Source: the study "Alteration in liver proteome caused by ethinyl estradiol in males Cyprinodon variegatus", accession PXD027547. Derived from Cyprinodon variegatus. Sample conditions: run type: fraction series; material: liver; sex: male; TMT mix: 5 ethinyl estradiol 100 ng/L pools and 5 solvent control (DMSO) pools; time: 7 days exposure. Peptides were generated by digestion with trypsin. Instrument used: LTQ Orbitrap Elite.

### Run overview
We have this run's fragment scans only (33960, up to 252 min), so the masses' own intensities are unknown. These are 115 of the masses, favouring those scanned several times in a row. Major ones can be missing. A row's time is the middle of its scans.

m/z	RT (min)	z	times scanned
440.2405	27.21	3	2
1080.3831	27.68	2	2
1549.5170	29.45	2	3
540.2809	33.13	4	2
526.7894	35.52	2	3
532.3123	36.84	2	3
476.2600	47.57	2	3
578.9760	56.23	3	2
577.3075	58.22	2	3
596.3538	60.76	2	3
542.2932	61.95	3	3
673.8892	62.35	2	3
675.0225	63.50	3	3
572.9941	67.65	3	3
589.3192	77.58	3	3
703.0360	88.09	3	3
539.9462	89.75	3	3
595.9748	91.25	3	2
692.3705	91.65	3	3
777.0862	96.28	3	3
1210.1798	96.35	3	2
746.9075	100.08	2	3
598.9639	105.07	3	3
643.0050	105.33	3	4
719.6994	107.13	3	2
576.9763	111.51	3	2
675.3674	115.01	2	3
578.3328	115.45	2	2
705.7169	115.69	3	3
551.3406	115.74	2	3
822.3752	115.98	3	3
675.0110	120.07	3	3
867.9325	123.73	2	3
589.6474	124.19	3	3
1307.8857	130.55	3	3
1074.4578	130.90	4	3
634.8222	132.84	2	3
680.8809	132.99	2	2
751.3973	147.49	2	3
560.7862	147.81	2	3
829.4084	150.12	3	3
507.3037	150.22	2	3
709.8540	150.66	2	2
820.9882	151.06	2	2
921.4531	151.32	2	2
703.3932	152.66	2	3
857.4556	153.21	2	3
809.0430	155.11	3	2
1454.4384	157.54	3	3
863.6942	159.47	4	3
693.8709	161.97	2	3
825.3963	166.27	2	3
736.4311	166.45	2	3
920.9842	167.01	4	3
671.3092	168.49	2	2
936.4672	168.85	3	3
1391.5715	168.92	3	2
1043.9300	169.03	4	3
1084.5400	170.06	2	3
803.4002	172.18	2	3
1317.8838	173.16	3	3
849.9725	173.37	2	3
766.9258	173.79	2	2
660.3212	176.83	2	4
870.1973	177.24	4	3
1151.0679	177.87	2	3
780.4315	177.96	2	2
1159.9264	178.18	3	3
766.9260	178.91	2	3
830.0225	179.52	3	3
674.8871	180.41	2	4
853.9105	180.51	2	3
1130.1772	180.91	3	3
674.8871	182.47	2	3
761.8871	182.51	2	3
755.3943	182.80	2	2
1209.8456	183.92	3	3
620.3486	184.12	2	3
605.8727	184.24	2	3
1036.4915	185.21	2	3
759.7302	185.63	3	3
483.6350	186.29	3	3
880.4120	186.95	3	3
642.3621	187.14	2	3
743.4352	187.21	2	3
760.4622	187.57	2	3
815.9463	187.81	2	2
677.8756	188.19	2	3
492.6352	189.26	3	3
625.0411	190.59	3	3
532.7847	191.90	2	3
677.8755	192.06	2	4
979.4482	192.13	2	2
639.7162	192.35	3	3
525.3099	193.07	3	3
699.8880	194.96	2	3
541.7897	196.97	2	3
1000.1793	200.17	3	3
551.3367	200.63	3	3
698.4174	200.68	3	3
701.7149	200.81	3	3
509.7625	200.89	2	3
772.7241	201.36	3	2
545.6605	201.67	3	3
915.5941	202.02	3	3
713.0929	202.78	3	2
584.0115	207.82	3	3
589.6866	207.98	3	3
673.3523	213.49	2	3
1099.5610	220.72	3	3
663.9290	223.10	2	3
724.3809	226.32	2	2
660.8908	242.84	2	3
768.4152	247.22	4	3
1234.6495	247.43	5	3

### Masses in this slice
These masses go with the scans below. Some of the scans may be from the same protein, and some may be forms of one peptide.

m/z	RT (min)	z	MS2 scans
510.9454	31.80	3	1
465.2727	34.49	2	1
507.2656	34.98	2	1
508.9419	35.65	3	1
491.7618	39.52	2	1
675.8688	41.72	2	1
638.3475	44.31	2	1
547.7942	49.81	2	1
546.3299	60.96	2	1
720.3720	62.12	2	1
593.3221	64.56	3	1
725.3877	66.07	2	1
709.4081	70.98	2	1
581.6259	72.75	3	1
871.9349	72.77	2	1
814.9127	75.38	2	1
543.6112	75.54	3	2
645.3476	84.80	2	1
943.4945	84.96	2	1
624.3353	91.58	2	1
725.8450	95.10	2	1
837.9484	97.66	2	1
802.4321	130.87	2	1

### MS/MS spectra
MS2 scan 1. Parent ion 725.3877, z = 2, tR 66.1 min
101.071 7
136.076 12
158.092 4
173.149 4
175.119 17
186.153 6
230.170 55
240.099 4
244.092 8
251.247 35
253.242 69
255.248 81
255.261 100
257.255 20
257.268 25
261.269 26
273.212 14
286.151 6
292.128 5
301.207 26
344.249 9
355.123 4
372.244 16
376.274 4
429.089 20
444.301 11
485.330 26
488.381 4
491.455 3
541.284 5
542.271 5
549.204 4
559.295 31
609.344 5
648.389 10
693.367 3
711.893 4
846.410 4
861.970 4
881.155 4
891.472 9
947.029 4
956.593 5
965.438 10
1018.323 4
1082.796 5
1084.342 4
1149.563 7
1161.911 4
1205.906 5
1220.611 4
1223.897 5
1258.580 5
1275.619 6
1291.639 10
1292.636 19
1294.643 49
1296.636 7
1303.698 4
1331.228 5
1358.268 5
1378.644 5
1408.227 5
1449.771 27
Top candidate: (tmt)-AALYQDQQGAR
Conf.: 0.99
From: Thymidine phosphorylase (A0A3Q2EFP3)
Peak identities: 101.071 -> imm Q; 136.076 -> imm Y; 158.092 -> y1-NH3; 175.119 -> y1; 230.170 -> tag ion; 273.212 -> a1; 286.151 -> y3-NH3; 301.207 -> b1; 344.249 -> a2; 372.244 -> b2; 485.330 -> b3; 542.271 -> y5-NH3; 559.295 -> y5; 648.389 -> b4; 891.472 -> b6; 965.438 -> y8; 1149.563 -> y10; 1449.771 -> parent

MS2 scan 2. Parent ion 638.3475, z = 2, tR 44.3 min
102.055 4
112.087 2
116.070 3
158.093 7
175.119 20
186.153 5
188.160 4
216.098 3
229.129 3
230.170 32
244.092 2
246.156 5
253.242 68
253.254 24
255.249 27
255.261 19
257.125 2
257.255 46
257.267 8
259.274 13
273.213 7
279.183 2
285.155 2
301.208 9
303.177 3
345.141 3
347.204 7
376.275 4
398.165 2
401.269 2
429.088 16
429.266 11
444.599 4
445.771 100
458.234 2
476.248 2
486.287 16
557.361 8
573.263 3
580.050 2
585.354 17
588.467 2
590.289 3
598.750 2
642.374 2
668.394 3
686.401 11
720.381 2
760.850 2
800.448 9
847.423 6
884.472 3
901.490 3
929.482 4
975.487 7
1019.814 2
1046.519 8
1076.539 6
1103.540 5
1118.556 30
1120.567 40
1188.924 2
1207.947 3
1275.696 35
Top candidate: (tmt)-AQGVTNETAR
Conf.: 0.99
From: Thymidine phosphorylase (A0A3Q2EFP3)
Peak identities: 102.055 -> imm E; 112.087 -> imm R-NH3; 158.093 -> y1-NH3; 175.119 -> y1; 229.129 -> y2-NH3; 230.170 -> tag ion; 246.156 -> y2; 273.213 -> a1; 285.155 -> internal-QGV; 301.208 -> b1; 345.141 -> internal-TNE; 347.204 -> y3; 401.269 -> a2; 429.266 -> b2; 458.234 -> y4-H2O; 476.248 -> y4; 486.287 -> b3; 557.361 -> a4; 573.263 -> y5-NH3; 585.354 -> b4; 590.289 -> y5; 668.394 -> b5-H2O; 686.401 -> b5; 800.448 -> b6; 847.423 -> y8; 901.490 -> a7; 929.482 -> b7; 975.487 -> y9

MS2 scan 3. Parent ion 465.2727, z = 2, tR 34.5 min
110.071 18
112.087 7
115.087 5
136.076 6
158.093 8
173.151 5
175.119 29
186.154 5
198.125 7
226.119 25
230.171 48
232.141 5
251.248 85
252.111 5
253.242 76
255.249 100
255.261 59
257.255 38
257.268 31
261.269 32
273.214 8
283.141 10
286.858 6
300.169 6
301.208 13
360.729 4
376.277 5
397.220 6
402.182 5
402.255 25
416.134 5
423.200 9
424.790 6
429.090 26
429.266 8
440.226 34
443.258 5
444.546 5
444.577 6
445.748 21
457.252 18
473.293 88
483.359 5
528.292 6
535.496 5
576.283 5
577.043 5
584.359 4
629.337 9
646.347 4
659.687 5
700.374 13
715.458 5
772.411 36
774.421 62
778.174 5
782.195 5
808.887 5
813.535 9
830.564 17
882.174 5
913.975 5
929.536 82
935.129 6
Top candidate: (tmt)-ATAPQGR
Conf.: 0.65
Could also be: anything else (0.35)
From: Retinol dehydrogenase 12-like (A0A3Q2E8M3), if the peptide is right
Peak identities: 112.087 -> imm R-NH3; 158.093 -> y1-NH3; 175.119 -> y1; 230.171 -> tag ion; 232.141 -> y2; 273.214 -> a1; 283.141 -> internal-PQG; 301.208 -> b1; 402.255 -> b2; 440.226 -> y4-NH3; 457.252 -> y4; 473.293 -> b3; 528.292 -> y5; 629.337 -> y6; 929.536 -> parent

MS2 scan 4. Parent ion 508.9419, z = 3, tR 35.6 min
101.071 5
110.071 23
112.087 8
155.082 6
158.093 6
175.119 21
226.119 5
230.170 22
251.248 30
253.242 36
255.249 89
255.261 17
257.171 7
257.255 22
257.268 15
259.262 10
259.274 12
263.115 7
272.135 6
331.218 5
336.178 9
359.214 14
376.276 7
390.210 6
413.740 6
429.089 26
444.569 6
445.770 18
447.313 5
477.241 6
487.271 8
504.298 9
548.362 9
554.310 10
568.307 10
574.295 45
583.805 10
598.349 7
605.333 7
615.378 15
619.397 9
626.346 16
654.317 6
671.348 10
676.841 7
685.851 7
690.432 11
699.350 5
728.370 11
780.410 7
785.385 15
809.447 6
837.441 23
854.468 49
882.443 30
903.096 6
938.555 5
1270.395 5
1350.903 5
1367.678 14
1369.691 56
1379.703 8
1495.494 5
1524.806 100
Top candidate: (tmt)-EQRPGGPPSTNR
Conf.: 0.99
From: GTPase activating protein (SH3 domain) binding protein 1 (A0A3Q2DW09)
Peak identities: 101.071 -> imm Q; 112.087 -> imm R-NH3; 158.093 -> y1-NH3; 175.119 -> y1; 230.170 -> tag ion; 272.135 -> y2-NH3; 331.218 -> a1; 336.178 -> y6²⁺; 359.214 -> b1; 390.210 -> y3; 477.241 -> y4; 487.271 -> b2; 568.307 -> b9²⁺; 574.295 -> y5; 583.805 -> y11²⁺; 615.378 -> a3; 626.346 -> b3-NH3; 654.317 -> y6-NH3; 671.348 -> y6; 728.370 -> y7; 785.385 -> y8; 837.441 -> b6-NH3; 854.468 -> b6; 882.443 -> y9; 1524.806 -> parent

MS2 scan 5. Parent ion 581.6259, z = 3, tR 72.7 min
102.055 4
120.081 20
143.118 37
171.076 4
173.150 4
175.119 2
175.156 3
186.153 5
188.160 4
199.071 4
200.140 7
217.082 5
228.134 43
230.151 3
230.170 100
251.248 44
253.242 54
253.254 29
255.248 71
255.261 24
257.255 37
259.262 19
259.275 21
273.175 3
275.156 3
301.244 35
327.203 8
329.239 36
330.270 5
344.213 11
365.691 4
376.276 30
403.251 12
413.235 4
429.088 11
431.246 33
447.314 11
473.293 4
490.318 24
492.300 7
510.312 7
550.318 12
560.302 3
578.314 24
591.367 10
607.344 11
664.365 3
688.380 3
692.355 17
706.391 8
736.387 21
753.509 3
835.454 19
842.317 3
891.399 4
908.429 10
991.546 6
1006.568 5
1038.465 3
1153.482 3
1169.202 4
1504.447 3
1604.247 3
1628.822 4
Top candidate: (tmt)-NSFNTDEDTNK(tmt)
Conf.: 0.99
From: UTP--glucose-1-phosphate uridylyltransferase (A0A3Q2D5E9)
Peak identities: 102.055 -> imm E; 120.081 -> imm F; 230.170 -> tag ion; 344.213 -> b1; 376.276 -> y1; 403.251 -> a2; 413.235 -> b2-H2O; 431.246 -> b2; 473.293 -> y2-NH3; 490.318 -> y2; 550.318 -> a3; 560.302 -> b3-H2O; 578.314 -> b3; 591.367 -> y3; 664.365 -> a4; 688.380 -> y4-H2O; 692.355 -> b4; 706.391 -> y4; 891.399 -> b6-NH3; 908.429 -> b6

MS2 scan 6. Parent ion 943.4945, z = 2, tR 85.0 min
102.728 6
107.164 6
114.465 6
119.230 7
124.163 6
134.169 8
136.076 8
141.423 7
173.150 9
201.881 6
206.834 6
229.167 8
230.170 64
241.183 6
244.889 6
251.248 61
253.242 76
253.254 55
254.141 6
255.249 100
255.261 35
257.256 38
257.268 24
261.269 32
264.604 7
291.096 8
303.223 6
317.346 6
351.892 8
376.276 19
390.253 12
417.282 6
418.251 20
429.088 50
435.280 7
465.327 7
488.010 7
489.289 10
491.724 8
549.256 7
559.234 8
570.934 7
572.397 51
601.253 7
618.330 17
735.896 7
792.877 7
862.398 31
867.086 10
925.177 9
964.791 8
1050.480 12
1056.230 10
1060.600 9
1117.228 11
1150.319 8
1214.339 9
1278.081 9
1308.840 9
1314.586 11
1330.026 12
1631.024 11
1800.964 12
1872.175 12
Top candidate: (tmt)-TSAEEDTSYTPVK(tmt)
Conf.: 0.99
From: Scavenger receptor class B, member 2c (A0A3Q2D3R5)
Peak identities: 136.076 -> imm Y; 230.170 -> tag ion; 303.223 -> a1; 376.276 -> y1; 390.253 -> a2; 418.251 -> b2; 489.289 -> b3; 572.397 -> y3; 618.330 -> b4; 862.398 -> b6; 1050.480 -> b8; 1314.586 -> b10

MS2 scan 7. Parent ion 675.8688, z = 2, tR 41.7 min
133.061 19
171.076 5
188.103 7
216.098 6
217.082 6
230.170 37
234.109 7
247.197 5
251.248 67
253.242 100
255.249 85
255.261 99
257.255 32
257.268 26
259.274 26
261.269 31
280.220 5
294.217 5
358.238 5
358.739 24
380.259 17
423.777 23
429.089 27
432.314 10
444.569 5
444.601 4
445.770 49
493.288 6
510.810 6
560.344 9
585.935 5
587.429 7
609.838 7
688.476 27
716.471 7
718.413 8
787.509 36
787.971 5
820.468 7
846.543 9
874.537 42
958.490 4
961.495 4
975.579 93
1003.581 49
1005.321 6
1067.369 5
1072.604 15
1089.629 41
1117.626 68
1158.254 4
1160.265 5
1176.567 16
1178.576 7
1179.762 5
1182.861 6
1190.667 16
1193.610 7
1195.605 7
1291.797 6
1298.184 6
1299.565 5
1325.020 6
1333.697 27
Top candidate: (tmt)-K(tmt)EASENTN
Conf.: 0.99
From: Nuclear protein 1b (A0A3Q2D0X7)
Peak identities: 133.061 -> y1; 216.098 -> y2-H2O; 217.082 -> y2-NH3; 230.170 -> tag ion; 234.109 -> y2; 493.288 -> b5-H2O²⁺; 587.429 -> b1; 609.838 -> b7²⁺; 688.476 -> a2; 716.471 -> b2; 787.509 -> b3; 846.543 -> a4; 874.537 -> b4; 1003.581 -> b5; 1089.629 -> a6; 1117.626 -> b6

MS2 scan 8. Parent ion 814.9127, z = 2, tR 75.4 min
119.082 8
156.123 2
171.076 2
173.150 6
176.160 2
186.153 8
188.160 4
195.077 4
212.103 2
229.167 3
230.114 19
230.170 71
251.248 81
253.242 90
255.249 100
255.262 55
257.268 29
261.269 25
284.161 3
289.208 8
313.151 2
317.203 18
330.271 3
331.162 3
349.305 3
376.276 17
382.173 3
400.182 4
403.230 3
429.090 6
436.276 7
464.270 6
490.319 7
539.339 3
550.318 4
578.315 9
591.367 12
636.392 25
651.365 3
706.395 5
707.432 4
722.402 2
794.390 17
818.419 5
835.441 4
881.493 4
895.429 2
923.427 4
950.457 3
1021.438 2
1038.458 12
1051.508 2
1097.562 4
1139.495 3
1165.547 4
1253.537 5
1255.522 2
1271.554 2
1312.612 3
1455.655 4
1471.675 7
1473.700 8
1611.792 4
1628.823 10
Compared with scan 5, the neutral mass is about 114.05 Da lighter. The peaks in common include scan 5's y1, y2, y3 and y4. Moved by the same mass: that scan's b2 to 317.203 (b1 here), b3 to 464.270 (b2 here), b4 to 578.315 (b3 here), b6 to 794.390 (b5 here).
Top candidate: (tmt)-SFNTDEDTNK(tmt)
Conf.: 0.99
From: UTP--glucose-1-phosphate uridylyltransferase (A0A3Q2D5E9)
Peak identities: 230.170 -> tag ion; 289.208 -> a1; 317.203 -> b1; 376.276 -> y1; 436.276 -> a2; 464.270 -> b2; 490.319 -> y2; 550.318 -> a3; 578.315 -> b3; 591.367 -> y3; 706.395 -> y4; 794.390 -> b5; 818.419 -> y5-NH3; 835.441 -> y5; 923.427 -> b6; 950.457 -> y6; 1021.438 -> b7-NH3; 1038.458 -> b7; 1051.508 -> y7; 1139.495 -> b8; 1165.547 -> y8; 1253.537 -> b9; 1312.612 -> y9; 1628.823 -> parent

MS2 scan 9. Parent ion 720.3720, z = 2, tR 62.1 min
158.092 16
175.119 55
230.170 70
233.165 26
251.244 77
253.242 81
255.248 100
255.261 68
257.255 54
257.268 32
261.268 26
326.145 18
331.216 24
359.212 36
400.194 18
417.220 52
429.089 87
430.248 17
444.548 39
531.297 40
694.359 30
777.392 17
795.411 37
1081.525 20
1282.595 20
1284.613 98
Top candidate: (tmt)-EATYTVEGGQR
Conf.: 0.99
From: Prohibitin (A0A3Q2CXV3)
Peak identities: 158.092 -> y1-NH3; 175.119 -> y1; 230.170 -> tag ion; 331.216 -> a1; 359.212 -> b1; 400.194 -> y4-NH3; 417.220 -> y4; 430.248 -> b2; 531.297 -> b3; 694.359 -> b4; 777.392 -> b5-H2O; 795.411 -> b5; 1081.525 -> y10

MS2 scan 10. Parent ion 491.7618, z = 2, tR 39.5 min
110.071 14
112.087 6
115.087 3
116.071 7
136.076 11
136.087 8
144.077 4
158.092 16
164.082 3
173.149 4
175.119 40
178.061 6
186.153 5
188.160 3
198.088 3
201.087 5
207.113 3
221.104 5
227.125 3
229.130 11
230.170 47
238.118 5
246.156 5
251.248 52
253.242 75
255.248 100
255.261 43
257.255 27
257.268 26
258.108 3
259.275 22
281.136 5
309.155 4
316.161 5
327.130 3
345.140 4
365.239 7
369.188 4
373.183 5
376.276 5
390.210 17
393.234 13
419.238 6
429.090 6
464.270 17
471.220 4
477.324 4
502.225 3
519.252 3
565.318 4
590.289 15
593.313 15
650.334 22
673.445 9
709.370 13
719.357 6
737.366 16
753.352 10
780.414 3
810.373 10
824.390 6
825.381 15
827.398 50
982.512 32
Top candidate: (tmt)-YAEGSAR
Conf.: 0.99
From: Nuclear protein 1b (A0A3Q2D0X7)
Peak identities: 112.087 -> imm R-NH3; 136.076 -> imm Y; 158.092 -> y1-NH3; 175.119 -> y1; 229.130 -> y2-NH3; 230.170 -> tag ion; 246.156 -> y2; 258.108 -> internal-AEG; 316.161 -> y3-NH3; 345.140 -> internal-AEGS; 365.239 -> a1; 373.183 -> y4-NH3; 390.210 -> y4; 393.234 -> b1; 464.270 -> b2; 502.225 -> y5-NH3; 519.252 -> y5; 565.318 -> a3; 590.289 -> y6; 593.313 -> b3; 650.334 -> b4; 709.370 -> a5; 719.357 -> b5-H2O; 737.366 -> b5; 982.512 -> parent

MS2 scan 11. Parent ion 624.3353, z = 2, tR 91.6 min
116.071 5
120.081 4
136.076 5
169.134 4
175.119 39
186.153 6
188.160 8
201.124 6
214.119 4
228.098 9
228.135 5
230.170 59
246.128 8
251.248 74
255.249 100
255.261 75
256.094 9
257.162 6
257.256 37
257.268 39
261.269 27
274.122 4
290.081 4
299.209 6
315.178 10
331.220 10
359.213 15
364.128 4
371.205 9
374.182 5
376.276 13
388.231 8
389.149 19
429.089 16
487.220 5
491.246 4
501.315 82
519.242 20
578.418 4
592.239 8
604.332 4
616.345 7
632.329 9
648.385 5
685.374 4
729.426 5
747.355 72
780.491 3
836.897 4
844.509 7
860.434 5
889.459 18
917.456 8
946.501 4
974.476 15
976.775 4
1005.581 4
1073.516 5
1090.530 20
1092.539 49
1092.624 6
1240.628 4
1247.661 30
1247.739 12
Top candidate: (tmt)-EC(cam)IDIGGVR
Conf.: 0.99
From: Lectin, mannose-binding 2 (A0A3Q2GC96)
Peak identities: 175.119 -> y1; 214.119 -> internal-GGV; 228.135 -> internal-IGG; 230.170 -> tag ion; 257.162 -> y2-NH3; 331.220 -> a1; 359.213 -> b1; 371.205 -> y4-NH3; 388.231 -> y4; 389.149 -> internal-C(cam)ID; 491.246 -> a2; 501.315 -> y5; 519.242 -> b2; 604.332 -> a3; 616.345 -> y6; 632.329 -> b3; 729.426 -> y7; 747.355 -> b4; 860.434 -> b5; 889.459 -> y8; 917.456 -> b6; 974.476 -> b7; 1247.661 -> parent

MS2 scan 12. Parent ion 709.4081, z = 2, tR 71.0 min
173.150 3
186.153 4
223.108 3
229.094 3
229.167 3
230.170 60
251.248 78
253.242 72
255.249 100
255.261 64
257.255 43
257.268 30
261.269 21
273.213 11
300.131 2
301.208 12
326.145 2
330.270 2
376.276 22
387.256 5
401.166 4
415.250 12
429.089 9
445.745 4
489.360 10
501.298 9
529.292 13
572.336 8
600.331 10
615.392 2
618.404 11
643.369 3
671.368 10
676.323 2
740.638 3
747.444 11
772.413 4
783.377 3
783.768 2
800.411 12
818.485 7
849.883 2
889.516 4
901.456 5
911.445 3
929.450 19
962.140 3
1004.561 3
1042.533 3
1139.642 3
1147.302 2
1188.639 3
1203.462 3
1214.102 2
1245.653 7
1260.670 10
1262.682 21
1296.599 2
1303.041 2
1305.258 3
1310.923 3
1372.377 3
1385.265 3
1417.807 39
Top candidate: (tmt)-ANNAAEEIK(tmt)
Conf.: 0.99
From: Retinol dehydrogenase 12-like (A0A3Q2E8M3)
Peak identities: 230.170 -> tag ion; 273.213 -> a1; 300.131 -> internal-NNA; 301.208 -> b1; 376.276 -> y1; 387.256 -> a2; 401.166 -> internal-AAEE; 415.250 -> b2; 489.360 -> y2; 501.298 -> a3; 529.292 -> b3; 572.336 -> a4; 600.331 -> b4; 618.404 -> y3; 643.369 -> a5; 671.368 -> b5; 747.444 -> y4; 772.413 -> a6; 783.377 -> b6-NH3; 800.411 -> b6; 818.485 -> y5; 889.516 -> y6; 901.456 -> a7; 911.445 -> b7-H2O; 929.450 -> b7; 1042.533 -> b8; 1417.807 -> parent

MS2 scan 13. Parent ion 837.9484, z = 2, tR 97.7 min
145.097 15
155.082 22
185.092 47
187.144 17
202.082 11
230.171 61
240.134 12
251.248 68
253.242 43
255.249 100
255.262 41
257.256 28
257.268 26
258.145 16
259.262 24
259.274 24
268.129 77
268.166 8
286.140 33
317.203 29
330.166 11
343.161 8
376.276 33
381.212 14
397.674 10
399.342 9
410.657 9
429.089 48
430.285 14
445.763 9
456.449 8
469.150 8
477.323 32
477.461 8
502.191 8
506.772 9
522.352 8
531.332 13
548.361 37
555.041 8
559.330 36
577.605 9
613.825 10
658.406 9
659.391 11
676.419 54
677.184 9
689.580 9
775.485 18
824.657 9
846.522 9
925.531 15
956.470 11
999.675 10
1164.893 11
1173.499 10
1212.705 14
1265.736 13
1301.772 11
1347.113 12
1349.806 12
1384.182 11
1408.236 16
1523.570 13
Top candidate: (ac)-AATIDNSNAVQATK(tmt)
Conf.: 0.99
From: Prefoldin subunit 3 (A0A3Q2GL62)
Peak identities: 185.092 -> b2; 230.171 -> tag ion; 258.145 -> a3; 268.129 -> b3-H2O; 286.140 -> b3; 330.166 -> internal-TID; 343.161 -> internal-IDN; 376.276 -> y1; 381.212 -> b4-H2O; 477.323 -> y2; 531.332 -> y3-NH3; 548.361 -> y3; 658.406 -> y4-H2O; 659.391 -> y4-NH3; 676.419 -> y4; 775.485 -> y5; 846.522 -> y6

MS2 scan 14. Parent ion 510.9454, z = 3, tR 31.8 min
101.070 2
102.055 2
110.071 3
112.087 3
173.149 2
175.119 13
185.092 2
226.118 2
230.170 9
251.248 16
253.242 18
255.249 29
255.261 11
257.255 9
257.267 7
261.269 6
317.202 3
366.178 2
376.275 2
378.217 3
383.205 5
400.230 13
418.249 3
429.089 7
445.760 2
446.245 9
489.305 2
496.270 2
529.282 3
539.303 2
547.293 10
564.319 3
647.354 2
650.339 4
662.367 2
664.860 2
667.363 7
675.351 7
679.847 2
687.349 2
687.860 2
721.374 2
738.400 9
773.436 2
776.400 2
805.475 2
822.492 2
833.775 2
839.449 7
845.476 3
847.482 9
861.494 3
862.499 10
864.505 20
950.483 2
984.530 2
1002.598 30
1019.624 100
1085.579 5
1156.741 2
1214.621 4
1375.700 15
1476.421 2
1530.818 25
Top candidate: (tmt)-SETQTAQRPQR
Conf.: 0.99
From: GTPase activating protein (SH3 domain) binding protein 1 (A0A3Q2DW09)
Peak identities: 101.070 -> imm Q; 102.055 -> imm E; 112.087 -> imm R-NH3; 175.119 -> y1; 230.170 -> tag ion; 317.202 -> b1; 378.217 -> y6²⁺; 383.205 -> y3-NH3; 400.230 -> y3; 418.249 -> a2; 446.245 -> b2; 529.282 -> b3-H2O; 539.303 -> y4-NH3; 547.293 -> b3; 647.354 -> a4; 667.363 -> y5-NH3; 675.351 -> b4; 738.400 -> y6-NH3; 776.400 -> b5; 839.449 -> y7-NH3; 984.530 -> y8; 1085.579 -> y9; 1214.621 -> y10; 1530.818 -> parent

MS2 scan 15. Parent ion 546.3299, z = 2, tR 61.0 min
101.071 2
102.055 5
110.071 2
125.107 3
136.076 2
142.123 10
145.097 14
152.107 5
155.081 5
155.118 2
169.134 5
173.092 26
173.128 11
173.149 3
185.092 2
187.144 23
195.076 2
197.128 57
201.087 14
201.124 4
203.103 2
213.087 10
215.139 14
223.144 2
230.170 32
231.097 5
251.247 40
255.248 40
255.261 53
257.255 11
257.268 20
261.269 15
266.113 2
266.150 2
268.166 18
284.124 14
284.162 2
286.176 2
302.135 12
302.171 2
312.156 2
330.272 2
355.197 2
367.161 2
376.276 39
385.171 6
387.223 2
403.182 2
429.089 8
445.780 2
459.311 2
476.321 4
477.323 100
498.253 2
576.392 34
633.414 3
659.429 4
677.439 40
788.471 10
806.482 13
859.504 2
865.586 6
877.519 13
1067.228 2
Top candidate: LTAETVTK(tmt)
Conf.: 0.99
From: 10 kDa heat shock protein, mitochondrial (A0A3Q2CC52)
Peak identities: 102.055 -> imm E; 145.097 -> internal-TA-CO; 155.081 -> internal-TA-H2O; 173.092 -> internal-TA; 173.128 -> internal-TV-CO; 187.144 -> a2; 197.128 -> b2-H2O; 201.087 -> internal-AE; 201.124 -> internal-TV; 203.103 -> internal-ET-CO; 213.087 -> internal-ET-H2O; 215.139 -> b2; 230.170 -> tag ion; 231.097 -> internal-ET; 268.166 -> b3-H2O; 284.124 -> internal-TAE-H2O; 284.162 -> internal-TVT-H2O; 286.176 -> b3; 302.135 -> internal-TAE; 302.171 -> internal-TVT; 376.276 -> y1; 403.182 -> internal-TAET; 459.311 -> y2-H2O; 477.323 -> y2; 498.253 -> b5-H2O; 576.392 -> y3; 659.429 -> y4-H2O; 677.439 -> y4; 788.471 -> y5-H2O; 806.482 -> y5; 859.504 -> y6-H2O; 877.519 -> y6

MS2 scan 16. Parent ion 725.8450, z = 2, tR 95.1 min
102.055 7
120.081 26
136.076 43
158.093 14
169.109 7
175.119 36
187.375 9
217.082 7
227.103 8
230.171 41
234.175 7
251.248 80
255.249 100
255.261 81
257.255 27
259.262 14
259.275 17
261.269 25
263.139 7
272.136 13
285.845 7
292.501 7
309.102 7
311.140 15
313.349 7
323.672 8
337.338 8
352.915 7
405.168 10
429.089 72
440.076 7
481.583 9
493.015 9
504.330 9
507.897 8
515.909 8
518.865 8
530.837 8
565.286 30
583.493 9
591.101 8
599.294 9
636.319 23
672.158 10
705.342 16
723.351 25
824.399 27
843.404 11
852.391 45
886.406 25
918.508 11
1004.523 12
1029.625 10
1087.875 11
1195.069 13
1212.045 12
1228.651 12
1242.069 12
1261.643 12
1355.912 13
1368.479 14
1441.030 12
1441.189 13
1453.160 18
Top candidate: (tmt)-GYDASEFYNR
Conf.: 0.70
Could also be: anything else (0.30)
From: Alpha-1,4 glucan phosphorylase (A0A3Q2CDV2), if the peptide is right
Peak identities: 102.055 -> imm E; 120.081 -> imm F; 136.076 -> imm Y; 158.093 -> y1-NH3; 175.119 -> y1; 230.171 -> tag ion; 272.136 -> y2-NH3; 565.286 -> b3; 599.294 -> y4; 636.319 -> b4; 705.342 -> b5-H2O; 723.351 -> b5; 824.399 -> a6; 852.391 -> b6; 886.406 -> y7

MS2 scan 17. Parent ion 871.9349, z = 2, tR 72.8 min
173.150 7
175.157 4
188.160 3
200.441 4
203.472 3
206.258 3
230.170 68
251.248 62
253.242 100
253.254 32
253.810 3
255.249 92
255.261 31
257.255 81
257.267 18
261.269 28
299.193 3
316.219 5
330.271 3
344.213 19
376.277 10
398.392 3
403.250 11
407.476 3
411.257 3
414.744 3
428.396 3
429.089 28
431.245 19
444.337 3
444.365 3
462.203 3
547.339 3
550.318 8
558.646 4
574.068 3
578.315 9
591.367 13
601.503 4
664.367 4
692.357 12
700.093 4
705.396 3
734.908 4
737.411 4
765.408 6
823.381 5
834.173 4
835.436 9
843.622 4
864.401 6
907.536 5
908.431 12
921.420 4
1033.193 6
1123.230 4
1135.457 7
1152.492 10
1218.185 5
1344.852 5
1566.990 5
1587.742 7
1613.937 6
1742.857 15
Same neutral mass as scan 5, at another charge and at about the same time. Shared peaks include that scan's b1, b2, b3, b4, b6, y1 and y3.
Top candidate: (tmt)-NSFNTDEDTNK(tmt)
Conf.: 0.99
From: UTP--glucose-1-phosphate uridylyltransferase (A0A3Q2D5E9)
Peak identities: 230.170 -> tag ion; 316.219 -> a1; 344.213 -> b1; 376.277 -> y1; 403.250 -> a2; 431.245 -> b2; 550.318 -> a3; 578.315 -> b3; 591.367 -> y3; 664.367 -> a4; 692.357 -> b4; 835.436 -> y5; 908.431 -> b6; 1152.492 -> b8; 1742.857 -> parent

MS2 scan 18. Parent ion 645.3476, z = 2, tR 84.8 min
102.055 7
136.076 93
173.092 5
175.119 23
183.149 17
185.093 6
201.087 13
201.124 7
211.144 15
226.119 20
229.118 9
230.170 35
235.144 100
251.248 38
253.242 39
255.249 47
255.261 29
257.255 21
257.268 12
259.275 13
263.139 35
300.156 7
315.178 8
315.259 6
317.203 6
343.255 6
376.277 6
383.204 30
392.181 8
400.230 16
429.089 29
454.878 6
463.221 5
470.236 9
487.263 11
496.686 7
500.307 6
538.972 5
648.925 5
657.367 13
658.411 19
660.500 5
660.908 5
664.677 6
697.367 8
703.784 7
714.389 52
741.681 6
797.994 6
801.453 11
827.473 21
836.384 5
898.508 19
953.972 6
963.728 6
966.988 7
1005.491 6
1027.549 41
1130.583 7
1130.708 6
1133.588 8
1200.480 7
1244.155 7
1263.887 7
Top candidate: YVEAIGGLSPQR
Conf.: 0.99
From: Scavenger receptor class B, member 2c (A0A3Q2D3R5)
Peak identities: 102.055 -> imm E; 136.076 -> imm Y; 173.092 -> internal-EA-CO; 175.119 -> y1; 185.093 -> internal-SP; 201.087 -> internal-EA; 201.124 -> internal-LS; 226.119 -> internal-PQ; 229.118 -> internal-VE; 235.144 -> a2; 263.139 -> b2; 300.156 -> internal-VEA; 383.204 -> y3-NH3; 392.181 -> b3; 400.230 -> y3; 463.221 -> b4; 470.236 -> y4-NH3; 487.263 -> y4; 657.367 -> y6; 697.367 -> y7-NH3; 714.389 -> y7; 827.473 -> y8; 898.508 -> y9; 1027.549 -> y10

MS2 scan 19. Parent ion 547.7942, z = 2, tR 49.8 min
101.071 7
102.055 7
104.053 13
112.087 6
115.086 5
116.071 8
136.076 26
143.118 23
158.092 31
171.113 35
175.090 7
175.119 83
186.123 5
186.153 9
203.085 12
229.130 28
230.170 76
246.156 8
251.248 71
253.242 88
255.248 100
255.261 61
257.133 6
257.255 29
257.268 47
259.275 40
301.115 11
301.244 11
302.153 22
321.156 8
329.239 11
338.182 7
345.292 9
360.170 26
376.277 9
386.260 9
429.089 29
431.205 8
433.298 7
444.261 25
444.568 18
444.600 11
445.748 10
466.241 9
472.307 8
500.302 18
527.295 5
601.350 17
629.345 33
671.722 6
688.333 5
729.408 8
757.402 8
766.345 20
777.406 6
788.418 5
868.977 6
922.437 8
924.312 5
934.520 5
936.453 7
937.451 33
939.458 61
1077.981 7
Top candidate: (tmt)-VGNEQYR
Conf.: 0.99
From: Transporter (A0A3Q2CHI7)
Peak identities: 101.071 -> imm Q; 102.055 -> imm E; 112.087 -> imm R-NH3; 136.076 -> imm Y; 158.092 -> y1-NH3; 175.119 -> y1; 230.170 -> tag ion; 301.115 -> internal-GNE; 301.244 -> a1; 321.156 -> y2-NH3; 329.239 -> b1; 338.182 -> y2; 386.260 -> b2; 466.241 -> y3; 472.307 -> a3; 500.302 -> b3; 601.350 -> a4; 629.345 -> b4; 729.408 -> a5; 757.402 -> b5; 766.345 -> y6

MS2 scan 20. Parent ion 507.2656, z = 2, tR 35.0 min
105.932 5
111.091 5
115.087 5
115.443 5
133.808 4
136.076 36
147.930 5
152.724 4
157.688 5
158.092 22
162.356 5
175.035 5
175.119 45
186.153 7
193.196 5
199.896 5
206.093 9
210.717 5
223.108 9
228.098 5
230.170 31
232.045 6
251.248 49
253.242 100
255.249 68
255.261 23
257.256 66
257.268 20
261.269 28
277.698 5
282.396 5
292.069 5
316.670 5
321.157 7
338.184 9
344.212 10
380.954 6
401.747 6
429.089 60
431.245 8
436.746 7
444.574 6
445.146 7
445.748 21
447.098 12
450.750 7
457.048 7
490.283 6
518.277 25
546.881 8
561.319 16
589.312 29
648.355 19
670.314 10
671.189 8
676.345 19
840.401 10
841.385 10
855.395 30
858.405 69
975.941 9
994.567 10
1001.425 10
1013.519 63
Top candidate: (tmt)-NSSASYR
Conf.: 0.98
From: BAAT/Acyl-CoA thioester hydrolase C-terminal domain-containing protein (A0A3Q2E0I6)
Peak identities: 136.076 -> imm Y; 158.092 -> y1-NH3; 175.119 -> y1; 230.170 -> tag ion; 321.157 -> y2-NH3; 338.184 -> y2; 344.212 -> b1; 431.245 -> b2; 490.283 -> a3; 518.277 -> b3; 561.319 -> a4; 589.312 -> b4; 648.355 -> a5; 670.314 -> y6; 676.345 -> b5; 1013.519 -> parent

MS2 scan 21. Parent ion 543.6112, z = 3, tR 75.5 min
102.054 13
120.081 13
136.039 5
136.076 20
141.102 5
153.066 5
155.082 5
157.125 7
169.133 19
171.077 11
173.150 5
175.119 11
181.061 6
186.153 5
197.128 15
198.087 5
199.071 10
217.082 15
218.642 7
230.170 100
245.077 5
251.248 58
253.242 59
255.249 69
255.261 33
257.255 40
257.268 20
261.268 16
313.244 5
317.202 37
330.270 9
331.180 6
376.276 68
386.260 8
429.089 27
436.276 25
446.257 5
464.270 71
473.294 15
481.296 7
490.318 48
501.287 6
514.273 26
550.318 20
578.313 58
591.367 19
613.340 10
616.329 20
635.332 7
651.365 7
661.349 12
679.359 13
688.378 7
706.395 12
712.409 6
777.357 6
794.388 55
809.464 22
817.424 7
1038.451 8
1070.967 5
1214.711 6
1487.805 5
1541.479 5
Same neutral mass as scan 8, at another charge and at about the same time. Shared peaks include that scan's b2, b3, b5, b7, y1, y2, y3 and y4.
Top candidate: (tmt)-SFNTDEDTNK(tmt)
Conf.: 0.99
From: UTP--glucose-1-phosphate uridylyltransferase (A0A3Q2D5E9)
Peak identities: 102.054 -> imm E; 120.081 -> imm F; 230.170 -> tag ion; 317.202 -> b1; 376.276 -> y1; 436.276 -> a2; 446.257 -> b2-H2O; 464.270 -> b2; 473.294 -> y2-NH3; 490.318 -> y2; 550.318 -> a3; 578.313 -> b3; 591.367 -> y3; 651.365 -> a4; 661.349 -> b4-H2O; 679.359 -> b4; 688.378 -> y4-H2O; 706.395 -> y4; 777.357 -> b5-NH3; 794.388 -> b5; 817.424 -> y5-H2O; 1038.451 -> b7

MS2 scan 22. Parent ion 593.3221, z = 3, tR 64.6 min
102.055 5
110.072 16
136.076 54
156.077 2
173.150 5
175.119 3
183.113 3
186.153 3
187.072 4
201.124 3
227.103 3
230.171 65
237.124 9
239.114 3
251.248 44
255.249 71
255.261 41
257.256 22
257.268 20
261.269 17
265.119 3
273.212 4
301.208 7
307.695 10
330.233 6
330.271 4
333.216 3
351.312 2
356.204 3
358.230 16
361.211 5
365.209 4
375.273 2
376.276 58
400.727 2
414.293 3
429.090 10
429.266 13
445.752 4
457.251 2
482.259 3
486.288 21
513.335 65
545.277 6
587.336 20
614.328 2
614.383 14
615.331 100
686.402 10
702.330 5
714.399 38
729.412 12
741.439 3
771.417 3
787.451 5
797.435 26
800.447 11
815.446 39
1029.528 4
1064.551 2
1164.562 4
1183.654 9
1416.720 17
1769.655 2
Top candidate: (tmt)-QAGEVTYADTHK(tmt)
Conf.: 0.99
From: Serine and arginine rich splicing factor 4 (A0A3Q2DQ99)
Peak identities: 102.055 -> imm E; 110.072 -> imm H; 136.076 -> imm Y; 183.113 -> internal-VT-H2O; 187.072 -> internal-GE; 201.124 -> internal-VT; 230.171 -> tag ion; 237.124 -> internal-TY-CO; 239.114 -> internal-TH; 265.119 -> internal-TY; 307.695 -> y3²⁺; 330.233 -> a1; 356.204 -> y4-H2O²⁺; 358.230 -> b1; 365.209 -> y4²⁺; 376.276 -> y1; 400.727 -> y5²⁺; 429.266 -> b2; 482.259 -> y6²⁺; 486.288 -> b3; 513.335 -> y2; 587.336 -> a4; 614.383 -> y3; 615.331 -> b4; 686.402 -> a5; 714.399 -> b5; 729.412 -> y4; 787.451 -> a6; 797.435 -> b6-H2O; 800.447 -> y5; 815.446 -> b6; 1064.551 -> y7

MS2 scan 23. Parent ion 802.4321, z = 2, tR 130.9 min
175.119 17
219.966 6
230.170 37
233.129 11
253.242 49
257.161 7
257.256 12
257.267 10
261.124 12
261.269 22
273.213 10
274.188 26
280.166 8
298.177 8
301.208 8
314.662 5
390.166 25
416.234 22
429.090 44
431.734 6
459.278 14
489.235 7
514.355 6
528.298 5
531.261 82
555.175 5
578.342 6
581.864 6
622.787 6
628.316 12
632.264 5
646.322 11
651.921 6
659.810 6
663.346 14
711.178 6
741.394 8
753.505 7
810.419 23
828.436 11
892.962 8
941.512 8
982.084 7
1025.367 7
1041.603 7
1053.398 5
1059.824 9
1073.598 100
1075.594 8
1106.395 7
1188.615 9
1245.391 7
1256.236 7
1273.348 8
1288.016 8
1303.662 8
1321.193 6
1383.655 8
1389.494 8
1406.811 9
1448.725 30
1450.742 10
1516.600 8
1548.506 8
Top candidate: (tmt)-ADDPLSLPYEVR
Conf.: 0.99
From: Arachidonate 15-lipoxygenase B-like (A0A3Q2GQK1)
Peak identities: 175.119 -> y1; 230.170 -> tag ion; 233.129 -> internal-PY-CO; 257.161 -> y2-NH3; 261.124 -> internal-PY; 273.213 -> a1; 274.188 -> y2; 280.166 -> internal-PLS-H2O; 298.177 -> internal-PLS; 301.208 -> b1; 390.166 -> internal-PYE; 416.234 -> b2; 489.235 -> internal-PYEV; 528.298 -> y9-H2O²⁺; 531.261 -> b3; 628.316 -> b4; 646.322 -> y5-NH3; 663.346 -> y5; 741.394 -> b5; 810.419 -> b6-H2O; 828.436 -> b6; 941.512 -> b7; 1073.598 -> y9; 1188.615 -> y10; 1303.662 -> y11

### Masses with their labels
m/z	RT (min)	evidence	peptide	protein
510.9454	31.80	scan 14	(tmt)-SETQTAQRPQR	GTPase activating protein (SH3 domain) binding protein 1 (A0A3Q2DW09)
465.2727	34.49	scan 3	(tmt)-ATAPQGR (uncertain)	Retinol dehydrogenase 12-like (A0A3Q2E8M3), if the peptide is right
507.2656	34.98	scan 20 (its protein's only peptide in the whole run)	(tmt)-NSSASYR	BAAT/Acyl-CoA thioester hydrolase C-terminal domain-containing protein (A0A3Q2E0I6) (rests on one peptide)
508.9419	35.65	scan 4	(tmt)-EQRPGGPPSTNR	GTPase activating protein (SH3 domain) binding protein 1 (A0A3Q2DW09)
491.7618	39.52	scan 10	(tmt)-YAEGSAR	Nuclear protein 1b (A0A3Q2D0X7)
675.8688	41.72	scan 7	(tmt)-K(tmt)EASENTN	Nuclear protein 1b (A0A3Q2D0X7)
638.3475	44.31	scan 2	(tmt)-AQGVTNETAR	Thymidine phosphorylase (A0A3Q2EFP3)
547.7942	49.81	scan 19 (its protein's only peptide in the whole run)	(tmt)-VGNEQYR	Transporter (A0A3Q2CHI7) (rests on one peptide)
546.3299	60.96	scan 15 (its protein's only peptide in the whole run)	LTAETVTK(tmt)	10 kDa heat shock protein, mitochondrial (A0A3Q2CC52) (rests on one peptide)
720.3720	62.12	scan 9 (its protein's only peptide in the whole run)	(tmt)-EATYTVEGGQR	Prohibitin (A0A3Q2CXV3) (rests on one peptide)
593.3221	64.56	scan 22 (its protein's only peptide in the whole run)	(tmt)-QAGEVTYADTHK(tmt)	Serine and arginine rich splicing factor 4 (A0A3Q2DQ99) (rests on one peptide)
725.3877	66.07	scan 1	(tmt)-AALYQDQQGAR	Thymidine phosphorylase (A0A3Q2EFP3)
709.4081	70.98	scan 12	(tmt)-ANNAAEEIK(tmt)	Retinol dehydrogenase 12-like (A0A3Q2E8M3)
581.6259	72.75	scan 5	(tmt)-NSFNTDEDTNK(tmt)	UTP--glucose-1-phosphate uridylyltransferase (A0A3Q2D5E9)
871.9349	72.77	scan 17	(tmt)-NSFNTDEDTNK(tmt)	UTP--glucose-1-phosphate uridylyltransferase (A0A3Q2D5E9)
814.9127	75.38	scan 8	(tmt)-SFNTDEDTNK(tmt)	UTP--glucose-1-phosphate uridylyltransferase (A0A3Q2D5E9)
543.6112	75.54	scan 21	(tmt)-SFNTDEDTNK(tmt)	UTP--glucose-1-phosphate uridylyltransferase (A0A3Q2D5E9)
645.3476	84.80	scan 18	YVEAIGGLSPQR	Scavenger receptor class B, member 2c (A0A3Q2D3R5)
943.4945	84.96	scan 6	(tmt)-TSAEEDTSYTPVK(tmt)	Scavenger receptor class B, member 2c (A0A3Q2D3R5)
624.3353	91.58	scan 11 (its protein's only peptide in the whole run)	(tmt)-EC(cam)IDIGGVR	Lectin, mannose-binding 2 (A0A3Q2GC96) (rests on one peptide)
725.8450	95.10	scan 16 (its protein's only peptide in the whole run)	(tmt)-GYDASEFYNR (uncertain)	Alpha-1,4 glucan phosphorylase (A0A3Q2CDV2), if the peptide is right (rests on one peptide)
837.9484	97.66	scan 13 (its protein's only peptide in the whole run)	(ac)-AATIDNSNAVQATK(tmt)	Prefoldin subunit 3 (A0A3Q2GL62) (rests on one peptide)
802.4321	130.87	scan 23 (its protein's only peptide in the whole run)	(tmt)-ADDPLSLPYEVR	Arachidonate 15-lipoxygenase B-like (A0A3Q2GQK1) (rests on one peptide)

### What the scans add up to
- Scans 1 and 2: 2 peptides of Thymidine phosphorylase (A0A3Q2EFP3). These scans cover residues 207-217 and 317-326 of its 449 residues.
- Scans 4 and 14: 2 peptides of GTPase activating protein (SH3 domain) binding protein 1 (A0A3Q2DW09). These scans cover residues 303-313 and 319-330 of its 495 residues.
- Scans 5, 8, 17 and 21: 2 peptides of UTP--glucose-1-phosphate uridylyltransferase (A0A3Q2D5E9). These scans cover residues 159-169 of its 504 residues.
- Scans 6 and 18: 2 peptides of Scavenger receptor class B, member 2c (A0A3Q2D3R5). These scans cover residues 353-364 and 483-495 of its 514 residues.
- Scans 7 and 10: 2 peptides of Nuclear protein 1b (A0A3Q2D0X7). These scans cover residues 31-37 and 43-50 of its 74 residues.